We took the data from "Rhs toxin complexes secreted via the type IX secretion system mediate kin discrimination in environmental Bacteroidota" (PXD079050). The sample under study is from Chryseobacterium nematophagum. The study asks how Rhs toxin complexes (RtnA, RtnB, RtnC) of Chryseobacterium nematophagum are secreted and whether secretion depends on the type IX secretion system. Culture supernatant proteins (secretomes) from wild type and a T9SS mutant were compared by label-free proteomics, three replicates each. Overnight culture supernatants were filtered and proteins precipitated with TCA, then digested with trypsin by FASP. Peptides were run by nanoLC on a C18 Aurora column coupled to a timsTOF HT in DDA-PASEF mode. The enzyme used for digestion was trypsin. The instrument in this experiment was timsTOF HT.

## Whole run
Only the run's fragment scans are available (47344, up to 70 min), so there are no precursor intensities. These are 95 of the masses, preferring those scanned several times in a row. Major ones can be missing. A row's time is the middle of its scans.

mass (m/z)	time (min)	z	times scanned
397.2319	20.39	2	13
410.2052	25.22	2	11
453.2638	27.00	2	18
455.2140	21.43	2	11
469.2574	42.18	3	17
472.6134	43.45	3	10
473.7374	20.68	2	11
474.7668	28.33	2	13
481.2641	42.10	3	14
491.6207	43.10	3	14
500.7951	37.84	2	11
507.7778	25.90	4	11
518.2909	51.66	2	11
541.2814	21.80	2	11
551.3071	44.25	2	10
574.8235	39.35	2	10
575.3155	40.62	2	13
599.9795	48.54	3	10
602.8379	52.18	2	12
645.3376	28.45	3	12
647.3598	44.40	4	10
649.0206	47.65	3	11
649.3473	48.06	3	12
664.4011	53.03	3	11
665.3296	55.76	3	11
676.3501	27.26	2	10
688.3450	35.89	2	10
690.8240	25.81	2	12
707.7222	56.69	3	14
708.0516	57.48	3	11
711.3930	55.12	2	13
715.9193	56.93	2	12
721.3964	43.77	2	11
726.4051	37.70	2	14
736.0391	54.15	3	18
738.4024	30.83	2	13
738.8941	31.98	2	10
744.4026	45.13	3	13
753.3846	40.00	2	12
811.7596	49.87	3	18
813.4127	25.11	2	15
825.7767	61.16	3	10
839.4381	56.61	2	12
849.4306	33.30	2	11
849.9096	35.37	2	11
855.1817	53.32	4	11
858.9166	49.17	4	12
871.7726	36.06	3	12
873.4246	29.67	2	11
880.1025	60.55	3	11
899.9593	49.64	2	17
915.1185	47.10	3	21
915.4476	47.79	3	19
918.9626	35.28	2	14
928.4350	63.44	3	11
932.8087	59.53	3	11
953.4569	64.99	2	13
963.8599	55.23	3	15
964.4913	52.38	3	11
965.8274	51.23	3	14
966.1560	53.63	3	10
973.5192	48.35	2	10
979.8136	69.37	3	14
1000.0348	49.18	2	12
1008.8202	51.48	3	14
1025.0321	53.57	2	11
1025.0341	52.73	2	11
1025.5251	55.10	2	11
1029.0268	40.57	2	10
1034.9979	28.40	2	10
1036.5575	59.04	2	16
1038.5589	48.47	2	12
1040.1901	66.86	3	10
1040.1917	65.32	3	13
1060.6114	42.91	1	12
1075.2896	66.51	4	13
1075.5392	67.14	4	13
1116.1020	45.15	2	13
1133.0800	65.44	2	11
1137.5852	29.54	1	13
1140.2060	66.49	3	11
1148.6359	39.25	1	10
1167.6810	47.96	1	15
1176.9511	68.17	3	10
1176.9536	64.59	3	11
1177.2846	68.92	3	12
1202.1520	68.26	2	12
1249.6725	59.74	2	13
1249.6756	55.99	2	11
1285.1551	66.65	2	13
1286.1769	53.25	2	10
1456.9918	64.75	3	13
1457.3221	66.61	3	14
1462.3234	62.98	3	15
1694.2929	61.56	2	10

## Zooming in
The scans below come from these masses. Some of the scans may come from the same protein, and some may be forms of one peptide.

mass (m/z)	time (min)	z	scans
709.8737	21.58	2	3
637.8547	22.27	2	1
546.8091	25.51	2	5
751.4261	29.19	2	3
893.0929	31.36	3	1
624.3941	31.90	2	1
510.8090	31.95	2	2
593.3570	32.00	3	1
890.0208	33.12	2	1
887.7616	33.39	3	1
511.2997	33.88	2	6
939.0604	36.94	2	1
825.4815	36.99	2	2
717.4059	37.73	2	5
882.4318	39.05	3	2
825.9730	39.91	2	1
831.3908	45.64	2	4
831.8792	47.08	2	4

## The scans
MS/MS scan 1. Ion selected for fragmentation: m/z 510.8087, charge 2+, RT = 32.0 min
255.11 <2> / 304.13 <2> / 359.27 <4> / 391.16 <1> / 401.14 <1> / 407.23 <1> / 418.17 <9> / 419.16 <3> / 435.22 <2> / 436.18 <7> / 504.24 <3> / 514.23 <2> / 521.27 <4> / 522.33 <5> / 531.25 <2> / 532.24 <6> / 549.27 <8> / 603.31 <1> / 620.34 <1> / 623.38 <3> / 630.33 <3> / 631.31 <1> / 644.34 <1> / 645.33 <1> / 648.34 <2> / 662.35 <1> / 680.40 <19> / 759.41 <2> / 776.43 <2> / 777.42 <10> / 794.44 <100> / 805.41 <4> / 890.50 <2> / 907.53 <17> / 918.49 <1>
Proposed peptide: LINGTYIVK (99%)
Protein: T9SS C-terminal target domain-containing protein (D1632_13320, A0A3M7L755)
Assignments: 359.27 y3, 522.33 y4, 623.38 y5, 680.40 y6, 794.44 y7, 907.53 y8, 662.35 b6, 776.43 y7-H2O, 777.42 y7-NH3, 890.50 y8-NH3, 644.34 b6-H2O, 645.33 b6-NH3, 435.22 GTYI internal, 436.18 NGTY internal

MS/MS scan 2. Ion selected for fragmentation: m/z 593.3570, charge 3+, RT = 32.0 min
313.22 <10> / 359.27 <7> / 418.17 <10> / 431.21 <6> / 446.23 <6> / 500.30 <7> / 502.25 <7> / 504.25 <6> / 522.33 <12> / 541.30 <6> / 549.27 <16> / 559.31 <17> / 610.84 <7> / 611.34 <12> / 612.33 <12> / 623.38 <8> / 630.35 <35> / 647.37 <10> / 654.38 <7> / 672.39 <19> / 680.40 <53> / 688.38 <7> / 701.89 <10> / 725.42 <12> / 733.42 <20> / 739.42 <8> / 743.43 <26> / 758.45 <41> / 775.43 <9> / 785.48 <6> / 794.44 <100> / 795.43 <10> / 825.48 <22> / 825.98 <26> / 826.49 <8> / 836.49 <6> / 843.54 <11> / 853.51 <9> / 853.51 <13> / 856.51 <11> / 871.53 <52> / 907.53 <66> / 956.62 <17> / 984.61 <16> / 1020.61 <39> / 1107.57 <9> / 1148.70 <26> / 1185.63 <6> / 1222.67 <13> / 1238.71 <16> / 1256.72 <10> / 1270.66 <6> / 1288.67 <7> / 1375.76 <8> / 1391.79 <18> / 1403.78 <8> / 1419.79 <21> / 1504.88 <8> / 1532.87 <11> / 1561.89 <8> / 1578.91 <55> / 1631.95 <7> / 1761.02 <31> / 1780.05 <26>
Against scan 1, this peptide measures about 757.45 Da heavier. Shared peaks include that scan's y3, y4, y5, y6, y7 and y8. Moved by the same mass: scan 1's b6 to 1419.79 (b13 here).
Proposed peptide: KAISTEKLINGTYIVK (99%)
Protein: T9SS C-terminal target domain-containing protein (D1632_13320, A0A3M7L755)
Assignments: 359.27 y3, 522.33 y4, 623.38 y5, 680.40 y6, 794.44 y7, 907.53 y8, 1020.61 y9, 1148.70 y10, 733.42 y13²⁺, 1578.91 y14, 825.48 y15²⁺, 313.22 b3, 630.35 b6, 758.45 b7, 871.53 b8, 984.61 b9, 1256.72 b12, 1419.79 b13, 1532.87 b14, 1631.95 b15, 1561.89 y14-NH3, 853.51 b8-H2O, 1238.71 b12-H2O, 843.54 a8, 956.62 a9, 1391.79 a13, 1504.88 a14, 431.21 ISTE internal, 446.23 STEK internal, 825.98 y15²⁺ iso1

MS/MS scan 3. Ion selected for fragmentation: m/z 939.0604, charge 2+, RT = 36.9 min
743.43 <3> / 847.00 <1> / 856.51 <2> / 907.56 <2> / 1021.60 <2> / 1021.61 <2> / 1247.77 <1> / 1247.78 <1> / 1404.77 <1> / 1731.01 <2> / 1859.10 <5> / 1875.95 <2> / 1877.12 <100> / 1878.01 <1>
Proposed peptide: AISTEKLINGTYIVKVK (90%)
Protein: T9SS C-terminal target domain-containing protein (D1632_13320, A0A3M7L755)
Assignments: 907.56 y8, 1021.61 y9, 1247.77 y11, 847.00 y15²⁺, 743.43 b7, 856.51 b8, 1404.77 b13, 1731.01 b16, 1877.12 prec

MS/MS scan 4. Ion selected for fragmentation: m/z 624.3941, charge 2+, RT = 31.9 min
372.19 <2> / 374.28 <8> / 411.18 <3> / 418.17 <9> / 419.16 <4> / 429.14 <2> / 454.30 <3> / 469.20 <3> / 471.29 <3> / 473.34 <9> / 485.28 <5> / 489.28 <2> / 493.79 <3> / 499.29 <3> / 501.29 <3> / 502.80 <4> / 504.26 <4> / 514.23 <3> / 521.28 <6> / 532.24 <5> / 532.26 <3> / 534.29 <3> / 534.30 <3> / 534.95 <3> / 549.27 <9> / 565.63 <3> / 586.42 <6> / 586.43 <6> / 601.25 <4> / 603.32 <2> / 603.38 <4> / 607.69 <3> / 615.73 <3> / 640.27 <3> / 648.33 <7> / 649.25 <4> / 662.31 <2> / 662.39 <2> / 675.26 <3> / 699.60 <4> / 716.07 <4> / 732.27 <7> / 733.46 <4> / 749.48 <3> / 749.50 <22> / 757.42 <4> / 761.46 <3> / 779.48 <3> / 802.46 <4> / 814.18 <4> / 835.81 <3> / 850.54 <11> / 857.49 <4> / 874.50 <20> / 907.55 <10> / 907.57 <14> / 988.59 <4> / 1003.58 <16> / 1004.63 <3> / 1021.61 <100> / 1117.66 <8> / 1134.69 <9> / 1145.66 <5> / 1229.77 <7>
Relative to scan 1, the neutral mass is about 227.17 Da heavier. Moved by the same mass: scan 1's y3 to 586.42 (y5 here), y4 to 749.50 (y6 here), y5 to 850.54 (y7 here), y6 to 907.57 (y8 here), y7 to 1021.61 (y9 here).
Proposed peptide: LINGTYIVKVK (99%)
Protein: T9SS C-terminal target domain-containing protein (D1632_13320, A0A3M7L755)
Assignments: 374.28 y3, 473.34 y4, 586.42 y5, 749.50 y6, 850.54 y7, 907.57 y8, 1021.61 y9, 1134.69 y10, 499.29 b5, 874.50 b8, 1003.58 y9-H2O, 502.80 y9-NH3²⁺, 1117.66 y10-NH3, 757.42 b7-H2O, 857.49 b8-NH3, 471.29 a5

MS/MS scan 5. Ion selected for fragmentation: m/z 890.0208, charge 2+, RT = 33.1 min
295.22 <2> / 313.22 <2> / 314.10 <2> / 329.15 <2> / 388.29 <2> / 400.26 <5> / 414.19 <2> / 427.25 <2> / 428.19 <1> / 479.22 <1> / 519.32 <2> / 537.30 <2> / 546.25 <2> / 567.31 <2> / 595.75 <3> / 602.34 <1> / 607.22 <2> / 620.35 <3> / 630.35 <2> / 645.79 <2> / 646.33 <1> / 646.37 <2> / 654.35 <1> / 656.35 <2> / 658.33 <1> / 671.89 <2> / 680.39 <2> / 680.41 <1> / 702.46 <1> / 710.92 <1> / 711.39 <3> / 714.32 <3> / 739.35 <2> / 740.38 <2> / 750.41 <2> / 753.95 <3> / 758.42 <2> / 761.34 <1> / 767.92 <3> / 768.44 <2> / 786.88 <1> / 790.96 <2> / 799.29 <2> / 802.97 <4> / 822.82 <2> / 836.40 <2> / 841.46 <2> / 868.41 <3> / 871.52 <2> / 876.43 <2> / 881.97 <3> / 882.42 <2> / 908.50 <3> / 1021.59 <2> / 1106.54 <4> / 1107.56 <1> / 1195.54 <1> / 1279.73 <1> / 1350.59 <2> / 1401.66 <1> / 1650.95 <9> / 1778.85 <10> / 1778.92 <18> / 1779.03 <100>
Proposed peptide: no reliable match

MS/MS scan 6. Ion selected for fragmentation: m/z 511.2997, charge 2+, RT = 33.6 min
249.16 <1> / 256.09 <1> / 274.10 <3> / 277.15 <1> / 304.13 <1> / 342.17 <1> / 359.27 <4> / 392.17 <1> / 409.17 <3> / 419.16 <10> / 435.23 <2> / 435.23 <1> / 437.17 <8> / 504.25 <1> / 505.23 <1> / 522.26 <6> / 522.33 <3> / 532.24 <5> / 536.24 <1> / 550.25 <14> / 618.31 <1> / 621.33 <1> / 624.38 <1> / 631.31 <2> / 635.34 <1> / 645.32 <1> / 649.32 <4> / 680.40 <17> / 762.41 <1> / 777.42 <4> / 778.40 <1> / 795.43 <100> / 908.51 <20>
Compared with scan 1, the neutral mass is about 0.98 Da heavier. Recurring here: scan 1's y3, y4 and y6. Moved by the same mass: scan 1's y7 to 795.43, y8 to 908.51.
Proposed peptide: LIN(deam)GTYIVK (99%)
Protein: T9SS C-terminal target domain-containing protein (D1632_13320, A0A3M7L755)
Assignments: 359.27 y3, 522.33 y4, 680.40 y6, 795.43 y7, 908.51 y8, 777.42 y7-H2O, 778.40 y7-NH3, 645.32 b6-H2O, 249.16 YI-CO internal, 256.09 N(deam)GT-H2O internal, 274.10 N(deam)GT internal, 277.15 YI internal, 435.23 GTYI internal, 437.17 N(deam)GTY internal

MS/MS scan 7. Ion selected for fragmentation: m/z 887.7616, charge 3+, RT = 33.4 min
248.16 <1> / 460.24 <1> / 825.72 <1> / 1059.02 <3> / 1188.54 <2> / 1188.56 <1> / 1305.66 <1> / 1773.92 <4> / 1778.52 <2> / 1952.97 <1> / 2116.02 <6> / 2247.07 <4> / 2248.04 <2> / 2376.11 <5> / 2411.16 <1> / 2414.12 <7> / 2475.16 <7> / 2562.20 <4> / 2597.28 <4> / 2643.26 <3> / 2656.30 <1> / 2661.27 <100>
Proposed peptide: VSVEMYDM(ox)SGKLVSSEDKISPDTK (80%); VSVEM(ox)YDMSGKLVSSEDKISPDTK (10%)
These differ only in where the modification sits.
Protein: T9SS C-terminal target domain-containing protein (D1632_13320, A0A3M7L755)
Assignments (top candidate): 248.16 y2, 460.24 y4, 1305.66 y12, 1952.97 y18, 2116.02 y19, 2247.07 y20, 2376.11 y21, 1188.56 y21²⁺, 2475.16 y22, 2562.20 y23, 2414.12 b22, 2411.16 y22-CH4SO, 2661.27 prec

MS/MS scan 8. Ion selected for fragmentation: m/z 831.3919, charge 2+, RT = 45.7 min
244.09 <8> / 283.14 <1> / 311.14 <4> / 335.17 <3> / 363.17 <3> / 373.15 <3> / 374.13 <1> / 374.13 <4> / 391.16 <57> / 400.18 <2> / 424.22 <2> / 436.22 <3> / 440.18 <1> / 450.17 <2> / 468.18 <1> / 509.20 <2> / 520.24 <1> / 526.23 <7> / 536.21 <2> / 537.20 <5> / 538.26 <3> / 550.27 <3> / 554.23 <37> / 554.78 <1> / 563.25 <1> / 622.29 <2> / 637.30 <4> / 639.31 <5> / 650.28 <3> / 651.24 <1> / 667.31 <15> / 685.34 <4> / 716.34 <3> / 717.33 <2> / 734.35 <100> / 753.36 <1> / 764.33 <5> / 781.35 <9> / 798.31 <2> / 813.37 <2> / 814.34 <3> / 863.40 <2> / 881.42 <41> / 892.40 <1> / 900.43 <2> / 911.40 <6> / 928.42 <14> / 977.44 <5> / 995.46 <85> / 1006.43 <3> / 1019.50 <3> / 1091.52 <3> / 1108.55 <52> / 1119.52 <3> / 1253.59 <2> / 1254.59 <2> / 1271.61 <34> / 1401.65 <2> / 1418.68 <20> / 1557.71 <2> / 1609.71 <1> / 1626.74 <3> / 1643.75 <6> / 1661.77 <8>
Proposed peptide: NEFYINFPSNTMGK (99%)
Protein: T9SS C-terminal target domain-containing protein (D1632_13320, A0A3M7L755)
Assignments: 335.17 y3, 436.22 y4, 550.27 y5, 637.30 y6, 734.35 y7, 881.42 y8, 995.46 y9, 1108.55 y10, 554.78 y10²⁺, 1271.61 y11, 1418.68 y12, 244.09 b2, 391.16 b3, 554.23 b4, 667.31 b5, 781.35 b6, 928.42 b7, 716.34 y7-H2O, 717.33 y7-NH3, 1091.52 y10-NH3, 1253.59 y11-H2O, 1254.59 y11-NH3, 1401.65 y12-NH3, 373.15 b3-H2O, 374.13 b3-NH3, 536.21 b4-H2O, 537.20 b4-NH3, 650.28 b5-NH3, 764.33 b6-NH3, 911.40 b7-NH3, 363.17 a3, 526.23 a4, 639.31 a5, 753.36 a6, 900.43 a7, 1661.77 prec, 311.14 FY internal, 400.18 PSNT internal, 424.22 FYI internal, 440.18 EFY internal, 538.26 FYIN internal

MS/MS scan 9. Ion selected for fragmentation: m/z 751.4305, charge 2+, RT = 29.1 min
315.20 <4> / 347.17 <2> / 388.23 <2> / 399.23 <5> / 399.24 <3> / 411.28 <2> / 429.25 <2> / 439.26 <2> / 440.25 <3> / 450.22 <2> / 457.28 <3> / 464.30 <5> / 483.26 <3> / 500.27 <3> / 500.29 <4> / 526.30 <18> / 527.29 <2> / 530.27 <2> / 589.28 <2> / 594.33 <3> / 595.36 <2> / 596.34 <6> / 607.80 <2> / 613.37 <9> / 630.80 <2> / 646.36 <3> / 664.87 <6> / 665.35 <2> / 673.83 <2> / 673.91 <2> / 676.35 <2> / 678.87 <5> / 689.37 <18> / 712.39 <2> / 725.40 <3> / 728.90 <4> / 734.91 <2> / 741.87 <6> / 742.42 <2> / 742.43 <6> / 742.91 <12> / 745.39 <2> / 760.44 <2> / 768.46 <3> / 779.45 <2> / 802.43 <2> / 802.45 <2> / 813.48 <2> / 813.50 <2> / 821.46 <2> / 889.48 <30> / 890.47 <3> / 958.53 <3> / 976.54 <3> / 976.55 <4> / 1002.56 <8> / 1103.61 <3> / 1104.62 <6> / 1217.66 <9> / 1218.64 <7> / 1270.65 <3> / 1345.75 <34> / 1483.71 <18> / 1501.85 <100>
Proposed peptide: GVKNTISIYPNPAK (99%)
Protein: T9SS C-terminal target domain-containing protein (D1632_13320, A0A3M7L755)
Assignments: 315.20 y3, 429.25 y4, 526.30 y5, 689.37 y6, 802.45 y7, 889.48 y8, 1002.56 y9, 1103.61 y10, 1217.66 y11, 1345.75 y12, 399.24 b4, 500.29 b5, 613.37 b6, 813.48 b8, 976.54 b9, 594.33 b11²⁺, 664.87 y12-NH3²⁺, 483.26 b5-NH3, 595.36 b6-H2O, 596.34 b6-NH3, 958.53 b9-H2O, 742.42 prec-H2O²⁺, 742.91 prec-NH3²⁺, 1501.85 prec

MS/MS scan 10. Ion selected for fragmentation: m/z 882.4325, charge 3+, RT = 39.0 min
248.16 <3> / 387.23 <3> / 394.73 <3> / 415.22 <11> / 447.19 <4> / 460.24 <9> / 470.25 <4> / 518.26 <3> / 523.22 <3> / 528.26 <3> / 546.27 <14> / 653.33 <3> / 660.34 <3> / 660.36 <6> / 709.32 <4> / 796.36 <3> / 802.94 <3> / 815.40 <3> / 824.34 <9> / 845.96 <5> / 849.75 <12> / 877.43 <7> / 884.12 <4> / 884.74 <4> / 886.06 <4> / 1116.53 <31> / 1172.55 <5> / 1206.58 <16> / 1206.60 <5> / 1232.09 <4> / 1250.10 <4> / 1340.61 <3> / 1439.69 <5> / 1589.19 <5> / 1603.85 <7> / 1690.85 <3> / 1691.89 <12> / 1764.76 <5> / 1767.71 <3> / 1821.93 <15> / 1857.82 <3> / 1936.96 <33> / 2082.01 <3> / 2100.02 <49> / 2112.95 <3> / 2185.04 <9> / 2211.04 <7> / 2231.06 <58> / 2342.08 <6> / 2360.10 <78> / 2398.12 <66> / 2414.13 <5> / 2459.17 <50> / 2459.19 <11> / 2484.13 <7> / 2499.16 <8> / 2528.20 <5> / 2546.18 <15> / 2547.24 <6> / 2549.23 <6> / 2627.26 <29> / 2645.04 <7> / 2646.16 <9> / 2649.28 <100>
Proposed peptide: VSVEMYDMSGKLVSSEDKISPDTK (99%)
Protein: T9SS C-terminal target domain-containing protein (D1632_13320, A0A3M7L755)
Assignments: 248.16 y2, 460.24 y4, 660.36 y6, 394.73 y7²⁺, 1206.58 y11, 653.33 y12²⁺, 1603.85 y15, 845.96 y16²⁺, 1821.93 y17, 1936.96 y18, 2100.02 y19, 2231.06 y20, 2360.10 y21, 2459.17 y22, 2546.18 y23, 415.22 b4, 546.27 b5, 709.32 b6, 824.34 b7, 1340.61 b12, 1439.69 b13, 1857.82 b17, 2398.12 b22, 2499.16 b23, 1250.10 b23²⁺, 2342.08 y21-H2O, 2528.20 y23-H2O, 2082.01 b19-NH3, 387.23 a4, 518.26 a5, 796.36 a7, 447.19 SVEM internal, 523.22 VEMY internal

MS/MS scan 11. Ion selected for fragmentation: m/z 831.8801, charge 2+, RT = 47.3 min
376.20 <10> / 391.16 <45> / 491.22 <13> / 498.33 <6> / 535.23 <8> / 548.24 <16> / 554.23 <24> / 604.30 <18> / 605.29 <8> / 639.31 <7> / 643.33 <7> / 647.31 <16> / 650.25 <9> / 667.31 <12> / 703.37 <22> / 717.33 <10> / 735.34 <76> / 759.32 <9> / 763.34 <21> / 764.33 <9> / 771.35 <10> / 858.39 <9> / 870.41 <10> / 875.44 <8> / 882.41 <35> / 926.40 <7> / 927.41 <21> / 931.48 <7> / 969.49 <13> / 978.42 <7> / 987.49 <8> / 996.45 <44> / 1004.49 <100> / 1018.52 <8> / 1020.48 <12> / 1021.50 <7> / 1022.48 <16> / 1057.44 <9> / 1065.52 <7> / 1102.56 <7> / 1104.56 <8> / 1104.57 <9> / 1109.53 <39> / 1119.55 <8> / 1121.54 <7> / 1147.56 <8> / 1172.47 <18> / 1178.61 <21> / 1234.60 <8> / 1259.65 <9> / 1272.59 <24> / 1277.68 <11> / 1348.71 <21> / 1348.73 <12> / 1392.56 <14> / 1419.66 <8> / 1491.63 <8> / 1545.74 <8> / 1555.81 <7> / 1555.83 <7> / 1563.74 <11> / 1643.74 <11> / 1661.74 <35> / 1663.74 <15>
Compared with scan 8, this peptide measures about 0.98 Da heavier. Recurring here: scan 8's b3, b4 and b5. Moved by the same mass: scan 8's y7 to 735.34, y8 to 882.41, y9 to 996.45, y10 to 1109.53, y11 to 1272.59.
Proposed peptide: NEFYINFPSN(deam)TMGK (80%)
Protein: T9SS C-terminal target domain-containing protein (D1632_13320, A0A3M7L755), if the peptide is right
Assignments: 735.34 y7, 882.41 y8, 996.45 y9, 1109.53 y10, 1272.59 y11, 1419.66 y12, 391.16 b3, 554.23 b4, 667.31 b5, 717.33 y7-H2O, 763.34 b6-H2O, 764.33 b6-NH3, 639.31 a5

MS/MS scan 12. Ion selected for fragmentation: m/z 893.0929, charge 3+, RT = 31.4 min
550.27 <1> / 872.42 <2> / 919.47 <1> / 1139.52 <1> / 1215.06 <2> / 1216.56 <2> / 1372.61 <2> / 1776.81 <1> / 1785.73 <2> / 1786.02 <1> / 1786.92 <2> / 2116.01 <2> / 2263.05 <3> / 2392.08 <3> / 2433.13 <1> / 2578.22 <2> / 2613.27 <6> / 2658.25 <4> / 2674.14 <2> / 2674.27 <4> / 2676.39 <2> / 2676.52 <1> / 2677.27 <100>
Against scan 10, this peptide measures about 31.98 Da heavier. Shifted by that mass: that scan's b12 to 1372.61, y20 to 2263.05, y21 to 2392.08, y23 to 2578.22.
Proposed peptide: VSVEM(ox)YDM(ox)SGKLVSSEDKISPDTK (90%)
Protein: T9SS C-terminal target domain-containing protein (D1632_13320, A0A3M7L755)
Assignments: 919.47 y17²⁺, 2116.01 y19, 2263.05 y20, 2392.08 y21, 2578.22 y23, 1372.61 b12, 2677.27 prec

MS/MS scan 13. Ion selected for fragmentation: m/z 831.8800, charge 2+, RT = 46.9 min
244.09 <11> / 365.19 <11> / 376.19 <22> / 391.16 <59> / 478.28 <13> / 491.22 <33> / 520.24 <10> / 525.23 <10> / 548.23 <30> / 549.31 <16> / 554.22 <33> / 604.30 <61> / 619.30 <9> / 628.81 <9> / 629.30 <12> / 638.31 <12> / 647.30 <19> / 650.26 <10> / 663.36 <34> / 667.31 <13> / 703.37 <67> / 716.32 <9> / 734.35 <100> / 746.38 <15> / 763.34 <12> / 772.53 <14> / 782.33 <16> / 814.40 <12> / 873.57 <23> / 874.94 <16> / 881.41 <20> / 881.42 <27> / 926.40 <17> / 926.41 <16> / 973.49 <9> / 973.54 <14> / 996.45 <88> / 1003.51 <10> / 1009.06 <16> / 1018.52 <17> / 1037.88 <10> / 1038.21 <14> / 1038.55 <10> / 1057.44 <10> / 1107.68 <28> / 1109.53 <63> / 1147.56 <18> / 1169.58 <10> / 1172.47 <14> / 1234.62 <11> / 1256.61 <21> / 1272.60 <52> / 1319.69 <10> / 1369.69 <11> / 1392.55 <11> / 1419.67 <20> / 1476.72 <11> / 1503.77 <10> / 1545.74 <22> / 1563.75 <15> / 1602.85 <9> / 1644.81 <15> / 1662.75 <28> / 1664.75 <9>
Compared with scan 8, this peptide measures about 0.98 Da heavier. Recurring here: scan 8's b2, b3, b4, b5, y7 and y8. Shifted by that mass: scan 8's b6 to 782.33, y9 to 996.45, y10 to 1109.53, y11 to 1272.60, y12 to 1419.67.
Proposed peptide: NEFYIN(deam)FPSNTMGK (90%)
Protein: T9SS C-terminal target domain-containing protein (D1632_13320, A0A3M7L755)
Assignments: 734.35 y7, 881.42 y8, 996.45 y9, 1109.53 y10, 1272.60 y11, 1419.67 y12, 244.09 b2, 391.16 b3, 554.22 b4, 667.31 b5, 782.33 b6, 1662.75 prec

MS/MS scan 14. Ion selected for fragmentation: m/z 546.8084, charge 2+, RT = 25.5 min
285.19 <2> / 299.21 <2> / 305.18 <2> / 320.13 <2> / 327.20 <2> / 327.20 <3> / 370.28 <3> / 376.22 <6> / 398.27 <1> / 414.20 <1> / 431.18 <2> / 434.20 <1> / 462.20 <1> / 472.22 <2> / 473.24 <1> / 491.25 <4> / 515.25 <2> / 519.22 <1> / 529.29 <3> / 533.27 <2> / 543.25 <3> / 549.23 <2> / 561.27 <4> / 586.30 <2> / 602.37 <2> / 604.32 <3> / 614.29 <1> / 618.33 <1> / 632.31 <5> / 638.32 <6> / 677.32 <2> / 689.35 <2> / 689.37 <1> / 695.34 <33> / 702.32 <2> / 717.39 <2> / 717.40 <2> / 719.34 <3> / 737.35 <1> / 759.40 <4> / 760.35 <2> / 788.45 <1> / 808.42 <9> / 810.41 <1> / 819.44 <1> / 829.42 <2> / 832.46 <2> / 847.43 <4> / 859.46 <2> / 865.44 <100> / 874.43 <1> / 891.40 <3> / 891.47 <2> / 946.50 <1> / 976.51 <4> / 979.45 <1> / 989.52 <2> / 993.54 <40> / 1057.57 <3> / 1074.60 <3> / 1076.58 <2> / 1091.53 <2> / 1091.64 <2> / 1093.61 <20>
Proposed peptide: VKGLGFDAASK (99%)
Protein: T9SS C-terminal target domain-containing protein (D1632_13320, A0A3M7L755)
Assignments: 305.18 y3, 376.22 y4, 491.25 y5, 638.32 y6, 695.34 y7, 808.42 y8, 865.44 y9, 993.54 y10, 285.19 b3, 398.27 b4, 602.37 b6, 717.39 b7, 859.46 b9, 946.50 b10, 473.24 y5-H2O, 677.32 y7-H2O, 847.43 y9-H2O, 976.51 y10-NH3, 370.28 a4, 299.21 KGL internal, 320.13 GFD internal

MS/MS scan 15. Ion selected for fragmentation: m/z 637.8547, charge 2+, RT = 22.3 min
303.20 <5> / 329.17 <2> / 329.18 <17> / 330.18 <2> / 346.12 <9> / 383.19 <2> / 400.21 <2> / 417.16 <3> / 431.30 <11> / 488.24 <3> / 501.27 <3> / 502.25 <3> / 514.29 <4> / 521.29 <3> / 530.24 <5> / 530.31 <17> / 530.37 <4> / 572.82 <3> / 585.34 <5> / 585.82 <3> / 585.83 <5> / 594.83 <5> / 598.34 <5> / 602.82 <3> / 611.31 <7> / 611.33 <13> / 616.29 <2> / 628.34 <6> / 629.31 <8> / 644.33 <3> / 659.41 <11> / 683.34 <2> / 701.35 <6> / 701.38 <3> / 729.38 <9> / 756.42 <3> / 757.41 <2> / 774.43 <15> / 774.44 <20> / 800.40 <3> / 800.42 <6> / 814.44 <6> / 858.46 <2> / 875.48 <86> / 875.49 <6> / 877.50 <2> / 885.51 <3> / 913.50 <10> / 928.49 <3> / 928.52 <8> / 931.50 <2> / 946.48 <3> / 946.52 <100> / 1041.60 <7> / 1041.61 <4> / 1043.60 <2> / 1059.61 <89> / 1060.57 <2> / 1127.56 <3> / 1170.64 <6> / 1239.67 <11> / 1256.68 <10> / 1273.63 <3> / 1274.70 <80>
Proposed peptide: SQLATDEVKGVK (99%)
Protein: T9SS C-terminal target domain-containing protein (D1632_13320, A0A3M7L755)
Assignments: 303.20 y3, 431.30 y4, 530.37 y5, 659.41 y6, 774.43 y7, 875.48 y8, 946.52 y9, 1059.61 y10, 530.31 y10²⁺, 329.18 b3, 400.21 b4, 501.27 b5, 616.29 b6, 756.42 y7-H2O, 757.41 y7-NH3, 858.46 y8-NH3, 928.52 y9-H2O, 1041.60 y10-H2O, 521.29 y10-H2O²⁺, 1170.64 y11-NH3, 585.34 y11-H2O²⁺, 585.82 y11-NH3²⁺, 383.19 b4-NH3, 1274.70 prec, 346.12 TDE internal, 417.16 ATDE internal

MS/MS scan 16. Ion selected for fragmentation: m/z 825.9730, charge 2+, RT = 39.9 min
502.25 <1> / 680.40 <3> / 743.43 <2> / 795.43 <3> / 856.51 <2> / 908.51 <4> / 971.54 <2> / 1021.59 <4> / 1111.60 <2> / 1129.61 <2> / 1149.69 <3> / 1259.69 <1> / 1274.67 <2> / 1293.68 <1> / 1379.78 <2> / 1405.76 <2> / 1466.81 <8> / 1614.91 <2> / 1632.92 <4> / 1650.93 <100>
Against scan 6, the neutral mass is about 629.35 Da heavier. Shared peaks include scan 6's y6, y7 and y8.
Proposed peptide: AISTEKLIN(deam)GTYIVK (99%)
Protein: T9SS C-terminal target domain-containing protein (D1632_13320, A0A3M7L755)
Assignments: 680.40 y6, 795.43 y7, 908.51 y8, 1021.59 y9, 1149.69 y10, 1379.78 y12, 1466.81 y13, 502.25 b5, 743.43 b7, 856.51 b8, 971.54 b9, 1129.61 b11, 1405.76 b13, 1111.60 b11-H2O, 1274.67 b12-H2O, 1650.93 prec

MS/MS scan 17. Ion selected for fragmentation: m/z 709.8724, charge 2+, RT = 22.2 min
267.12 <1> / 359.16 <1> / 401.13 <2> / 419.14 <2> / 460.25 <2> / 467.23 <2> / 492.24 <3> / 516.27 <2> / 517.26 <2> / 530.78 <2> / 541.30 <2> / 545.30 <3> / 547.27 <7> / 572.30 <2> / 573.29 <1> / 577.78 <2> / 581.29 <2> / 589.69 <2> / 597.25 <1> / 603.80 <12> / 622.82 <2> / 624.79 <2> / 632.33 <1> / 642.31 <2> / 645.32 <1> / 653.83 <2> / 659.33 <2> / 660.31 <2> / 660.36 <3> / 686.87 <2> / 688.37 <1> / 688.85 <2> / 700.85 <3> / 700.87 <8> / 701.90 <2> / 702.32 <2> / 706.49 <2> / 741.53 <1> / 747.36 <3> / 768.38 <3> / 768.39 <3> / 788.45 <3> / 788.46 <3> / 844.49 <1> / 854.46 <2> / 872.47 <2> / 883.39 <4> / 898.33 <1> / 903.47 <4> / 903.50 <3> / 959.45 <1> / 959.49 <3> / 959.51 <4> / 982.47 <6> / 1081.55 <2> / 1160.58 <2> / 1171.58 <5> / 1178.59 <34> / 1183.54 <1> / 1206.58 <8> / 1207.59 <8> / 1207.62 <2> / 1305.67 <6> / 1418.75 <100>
Relative to scan 10, this peptide measures about 1226.55 Da lighter. The peaks in common include that scan's y4, y6 and y11. Shifted by that mass: that scan's b22 to 1171.58 (b11 here).
Proposed peptide: LVSSEDKISPDTK (99%)
Protein: T9SS C-terminal target domain-containing protein (D1632_13320, A0A3M7L755)
Assignments: 460.25 y4, 547.27 y5, 660.36 y6, 788.45 y7, 903.47 y8, 1206.58 y11, 603.80 y11²⁺, 1305.67 y12, 516.27 b5, 872.47 b8, 959.51 b9, 1171.58 b11, 854.46 b8-H2O, 577.78 b11-NH3²⁺, 700.87 prec-H2O²⁺, 1418.75 prec, 419.14 SSED internal

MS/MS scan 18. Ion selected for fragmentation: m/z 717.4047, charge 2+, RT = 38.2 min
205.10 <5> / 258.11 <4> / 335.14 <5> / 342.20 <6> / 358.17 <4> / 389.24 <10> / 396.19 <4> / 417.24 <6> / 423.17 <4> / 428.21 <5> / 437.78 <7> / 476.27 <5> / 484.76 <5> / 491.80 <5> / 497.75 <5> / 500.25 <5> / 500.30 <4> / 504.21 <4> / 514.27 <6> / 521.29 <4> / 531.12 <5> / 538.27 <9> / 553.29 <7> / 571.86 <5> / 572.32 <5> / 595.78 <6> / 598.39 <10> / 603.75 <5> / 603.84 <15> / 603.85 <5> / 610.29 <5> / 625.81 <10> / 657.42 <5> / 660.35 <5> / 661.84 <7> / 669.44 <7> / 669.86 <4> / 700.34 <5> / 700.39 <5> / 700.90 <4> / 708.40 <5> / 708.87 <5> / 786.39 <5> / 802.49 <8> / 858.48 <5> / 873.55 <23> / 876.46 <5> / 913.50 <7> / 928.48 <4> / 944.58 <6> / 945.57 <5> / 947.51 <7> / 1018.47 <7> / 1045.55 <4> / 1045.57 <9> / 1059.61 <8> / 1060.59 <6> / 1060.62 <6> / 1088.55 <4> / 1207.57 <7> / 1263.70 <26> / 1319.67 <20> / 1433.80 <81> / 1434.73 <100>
Proposed peptide: GLGFDAASKVVIEK (99%)
Protein: T9SS C-terminal target domain-containing protein (D1632_13320, A0A3M7L755)
Assignments: 389.24 y3, 873.55 y8, 944.58 y9, 1059.61 y10, 603.84 y11²⁺, 1263.70 y12, 1045.57 b11, 928.48 b10-H2O, 708.40 prec-H2O²⁺, 1433.80 prec, 342.20 VIE internal

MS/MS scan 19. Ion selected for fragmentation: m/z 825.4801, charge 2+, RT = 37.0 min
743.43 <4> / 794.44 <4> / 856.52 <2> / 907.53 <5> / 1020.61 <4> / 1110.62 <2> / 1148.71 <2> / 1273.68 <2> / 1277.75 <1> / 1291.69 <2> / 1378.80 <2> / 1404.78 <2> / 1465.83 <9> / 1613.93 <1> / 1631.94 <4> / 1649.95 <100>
Compared with scan 16, this peptide measures about 0.99 Da lighter. Recurring here: scan 16's b7 and b8. Moved by the same mass: that scan's b13 to 1404.78, y7 to 794.44, y8 to 907.53, y9 to 1020.61, y10 to 1148.71.
Proposed peptide: AISTEKLINGTYIVK (99%)
Protein: T9SS C-terminal target domain-containing protein (D1632_13320, A0A3M7L755)
Assignments: 794.44 y7, 907.53 y8, 1020.61 y9, 1148.71 y10, 1277.75 y11, 1378.80 y12, 1465.83 y13, 743.43 b7, 856.52 b8, 1291.69 b12, 1404.78 b13, 1110.62 b11-H2O, 1273.68 b12-H2O, 1649.95 prec

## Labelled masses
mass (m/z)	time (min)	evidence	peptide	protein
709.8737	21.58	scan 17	LVSSEDKISPDTK	T9SS C-terminal target domain-containing protein (A0A3M7L755)
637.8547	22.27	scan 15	SQLATDEVKGVK	T9SS C-terminal target domain-containing protein (A0A3M7L755)
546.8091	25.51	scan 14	VKGLGFDAASK	T9SS C-terminal target domain-containing protein (A0A3M7L755)
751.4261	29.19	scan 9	GVKNTISIYPNPAK	T9SS C-terminal target domain-containing protein (A0A3M7L755)
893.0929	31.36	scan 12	VSVEM(ox)YDM(ox)SGKLVSSEDKISPDTK	T9SS C-terminal target domain-containing protein (A0A3M7L755)
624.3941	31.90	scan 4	LINGTYIVKVK	T9SS C-terminal target domain-containing protein (A0A3M7L755)
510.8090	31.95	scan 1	LINGTYIVK	T9SS C-terminal target domain-containing protein (A0A3M7L755)
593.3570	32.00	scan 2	KAISTEKLINGTYIVK	T9SS C-terminal target domain-containing protein (A0A3M7L755)
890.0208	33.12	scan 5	unassigned	-
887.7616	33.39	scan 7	VSVEMYDM(ox)SGKLVSSEDKISPDTK (site uncertain)	T9SS C-terminal target domain-containing protein (A0A3M7L755)
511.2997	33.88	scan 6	LIN(deam)GTYIVK	T9SS C-terminal target domain-containing protein (A0A3M7L755)
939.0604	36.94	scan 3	AISTEKLINGTYIVKVK	T9SS C-terminal target domain-containing protein (A0A3M7L755)
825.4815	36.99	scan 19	AISTEKLINGTYIVK	T9SS C-terminal target domain-containing protein (A0A3M7L755)
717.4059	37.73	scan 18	GLGFDAASKVVIEK	T9SS C-terminal target domain-containing protein (A0A3M7L755)
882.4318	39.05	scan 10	VSVEMYDMSGKLVSSEDKISPDTK	T9SS C-terminal target domain-containing protein (A0A3M7L755)
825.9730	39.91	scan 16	AISTEKLIN(deam)GTYIVK	T9SS C-terminal target domain-containing protein (A0A3M7L755)
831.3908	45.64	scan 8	NEFYINFPSNTMGK	T9SS C-terminal target domain-containing protein (A0A3M7L755)
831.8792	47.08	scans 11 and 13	NEFYIN(deam)FPSNTMGK	T9SS C-terminal target domain-containing protein (A0A3M7L755)

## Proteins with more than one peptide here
- Scans 1, 2, 3, 4, 6, 7, 8, 9, 10, 12, 13, 14, 15, 16, 17, 18 and 19: 12 peptides of T9SS C-terminal target domain-containing protein (D1632_13320, A0A3M7L755). These scans cover residues 774-866 of its 866 residues. Scan 11 may belong here too.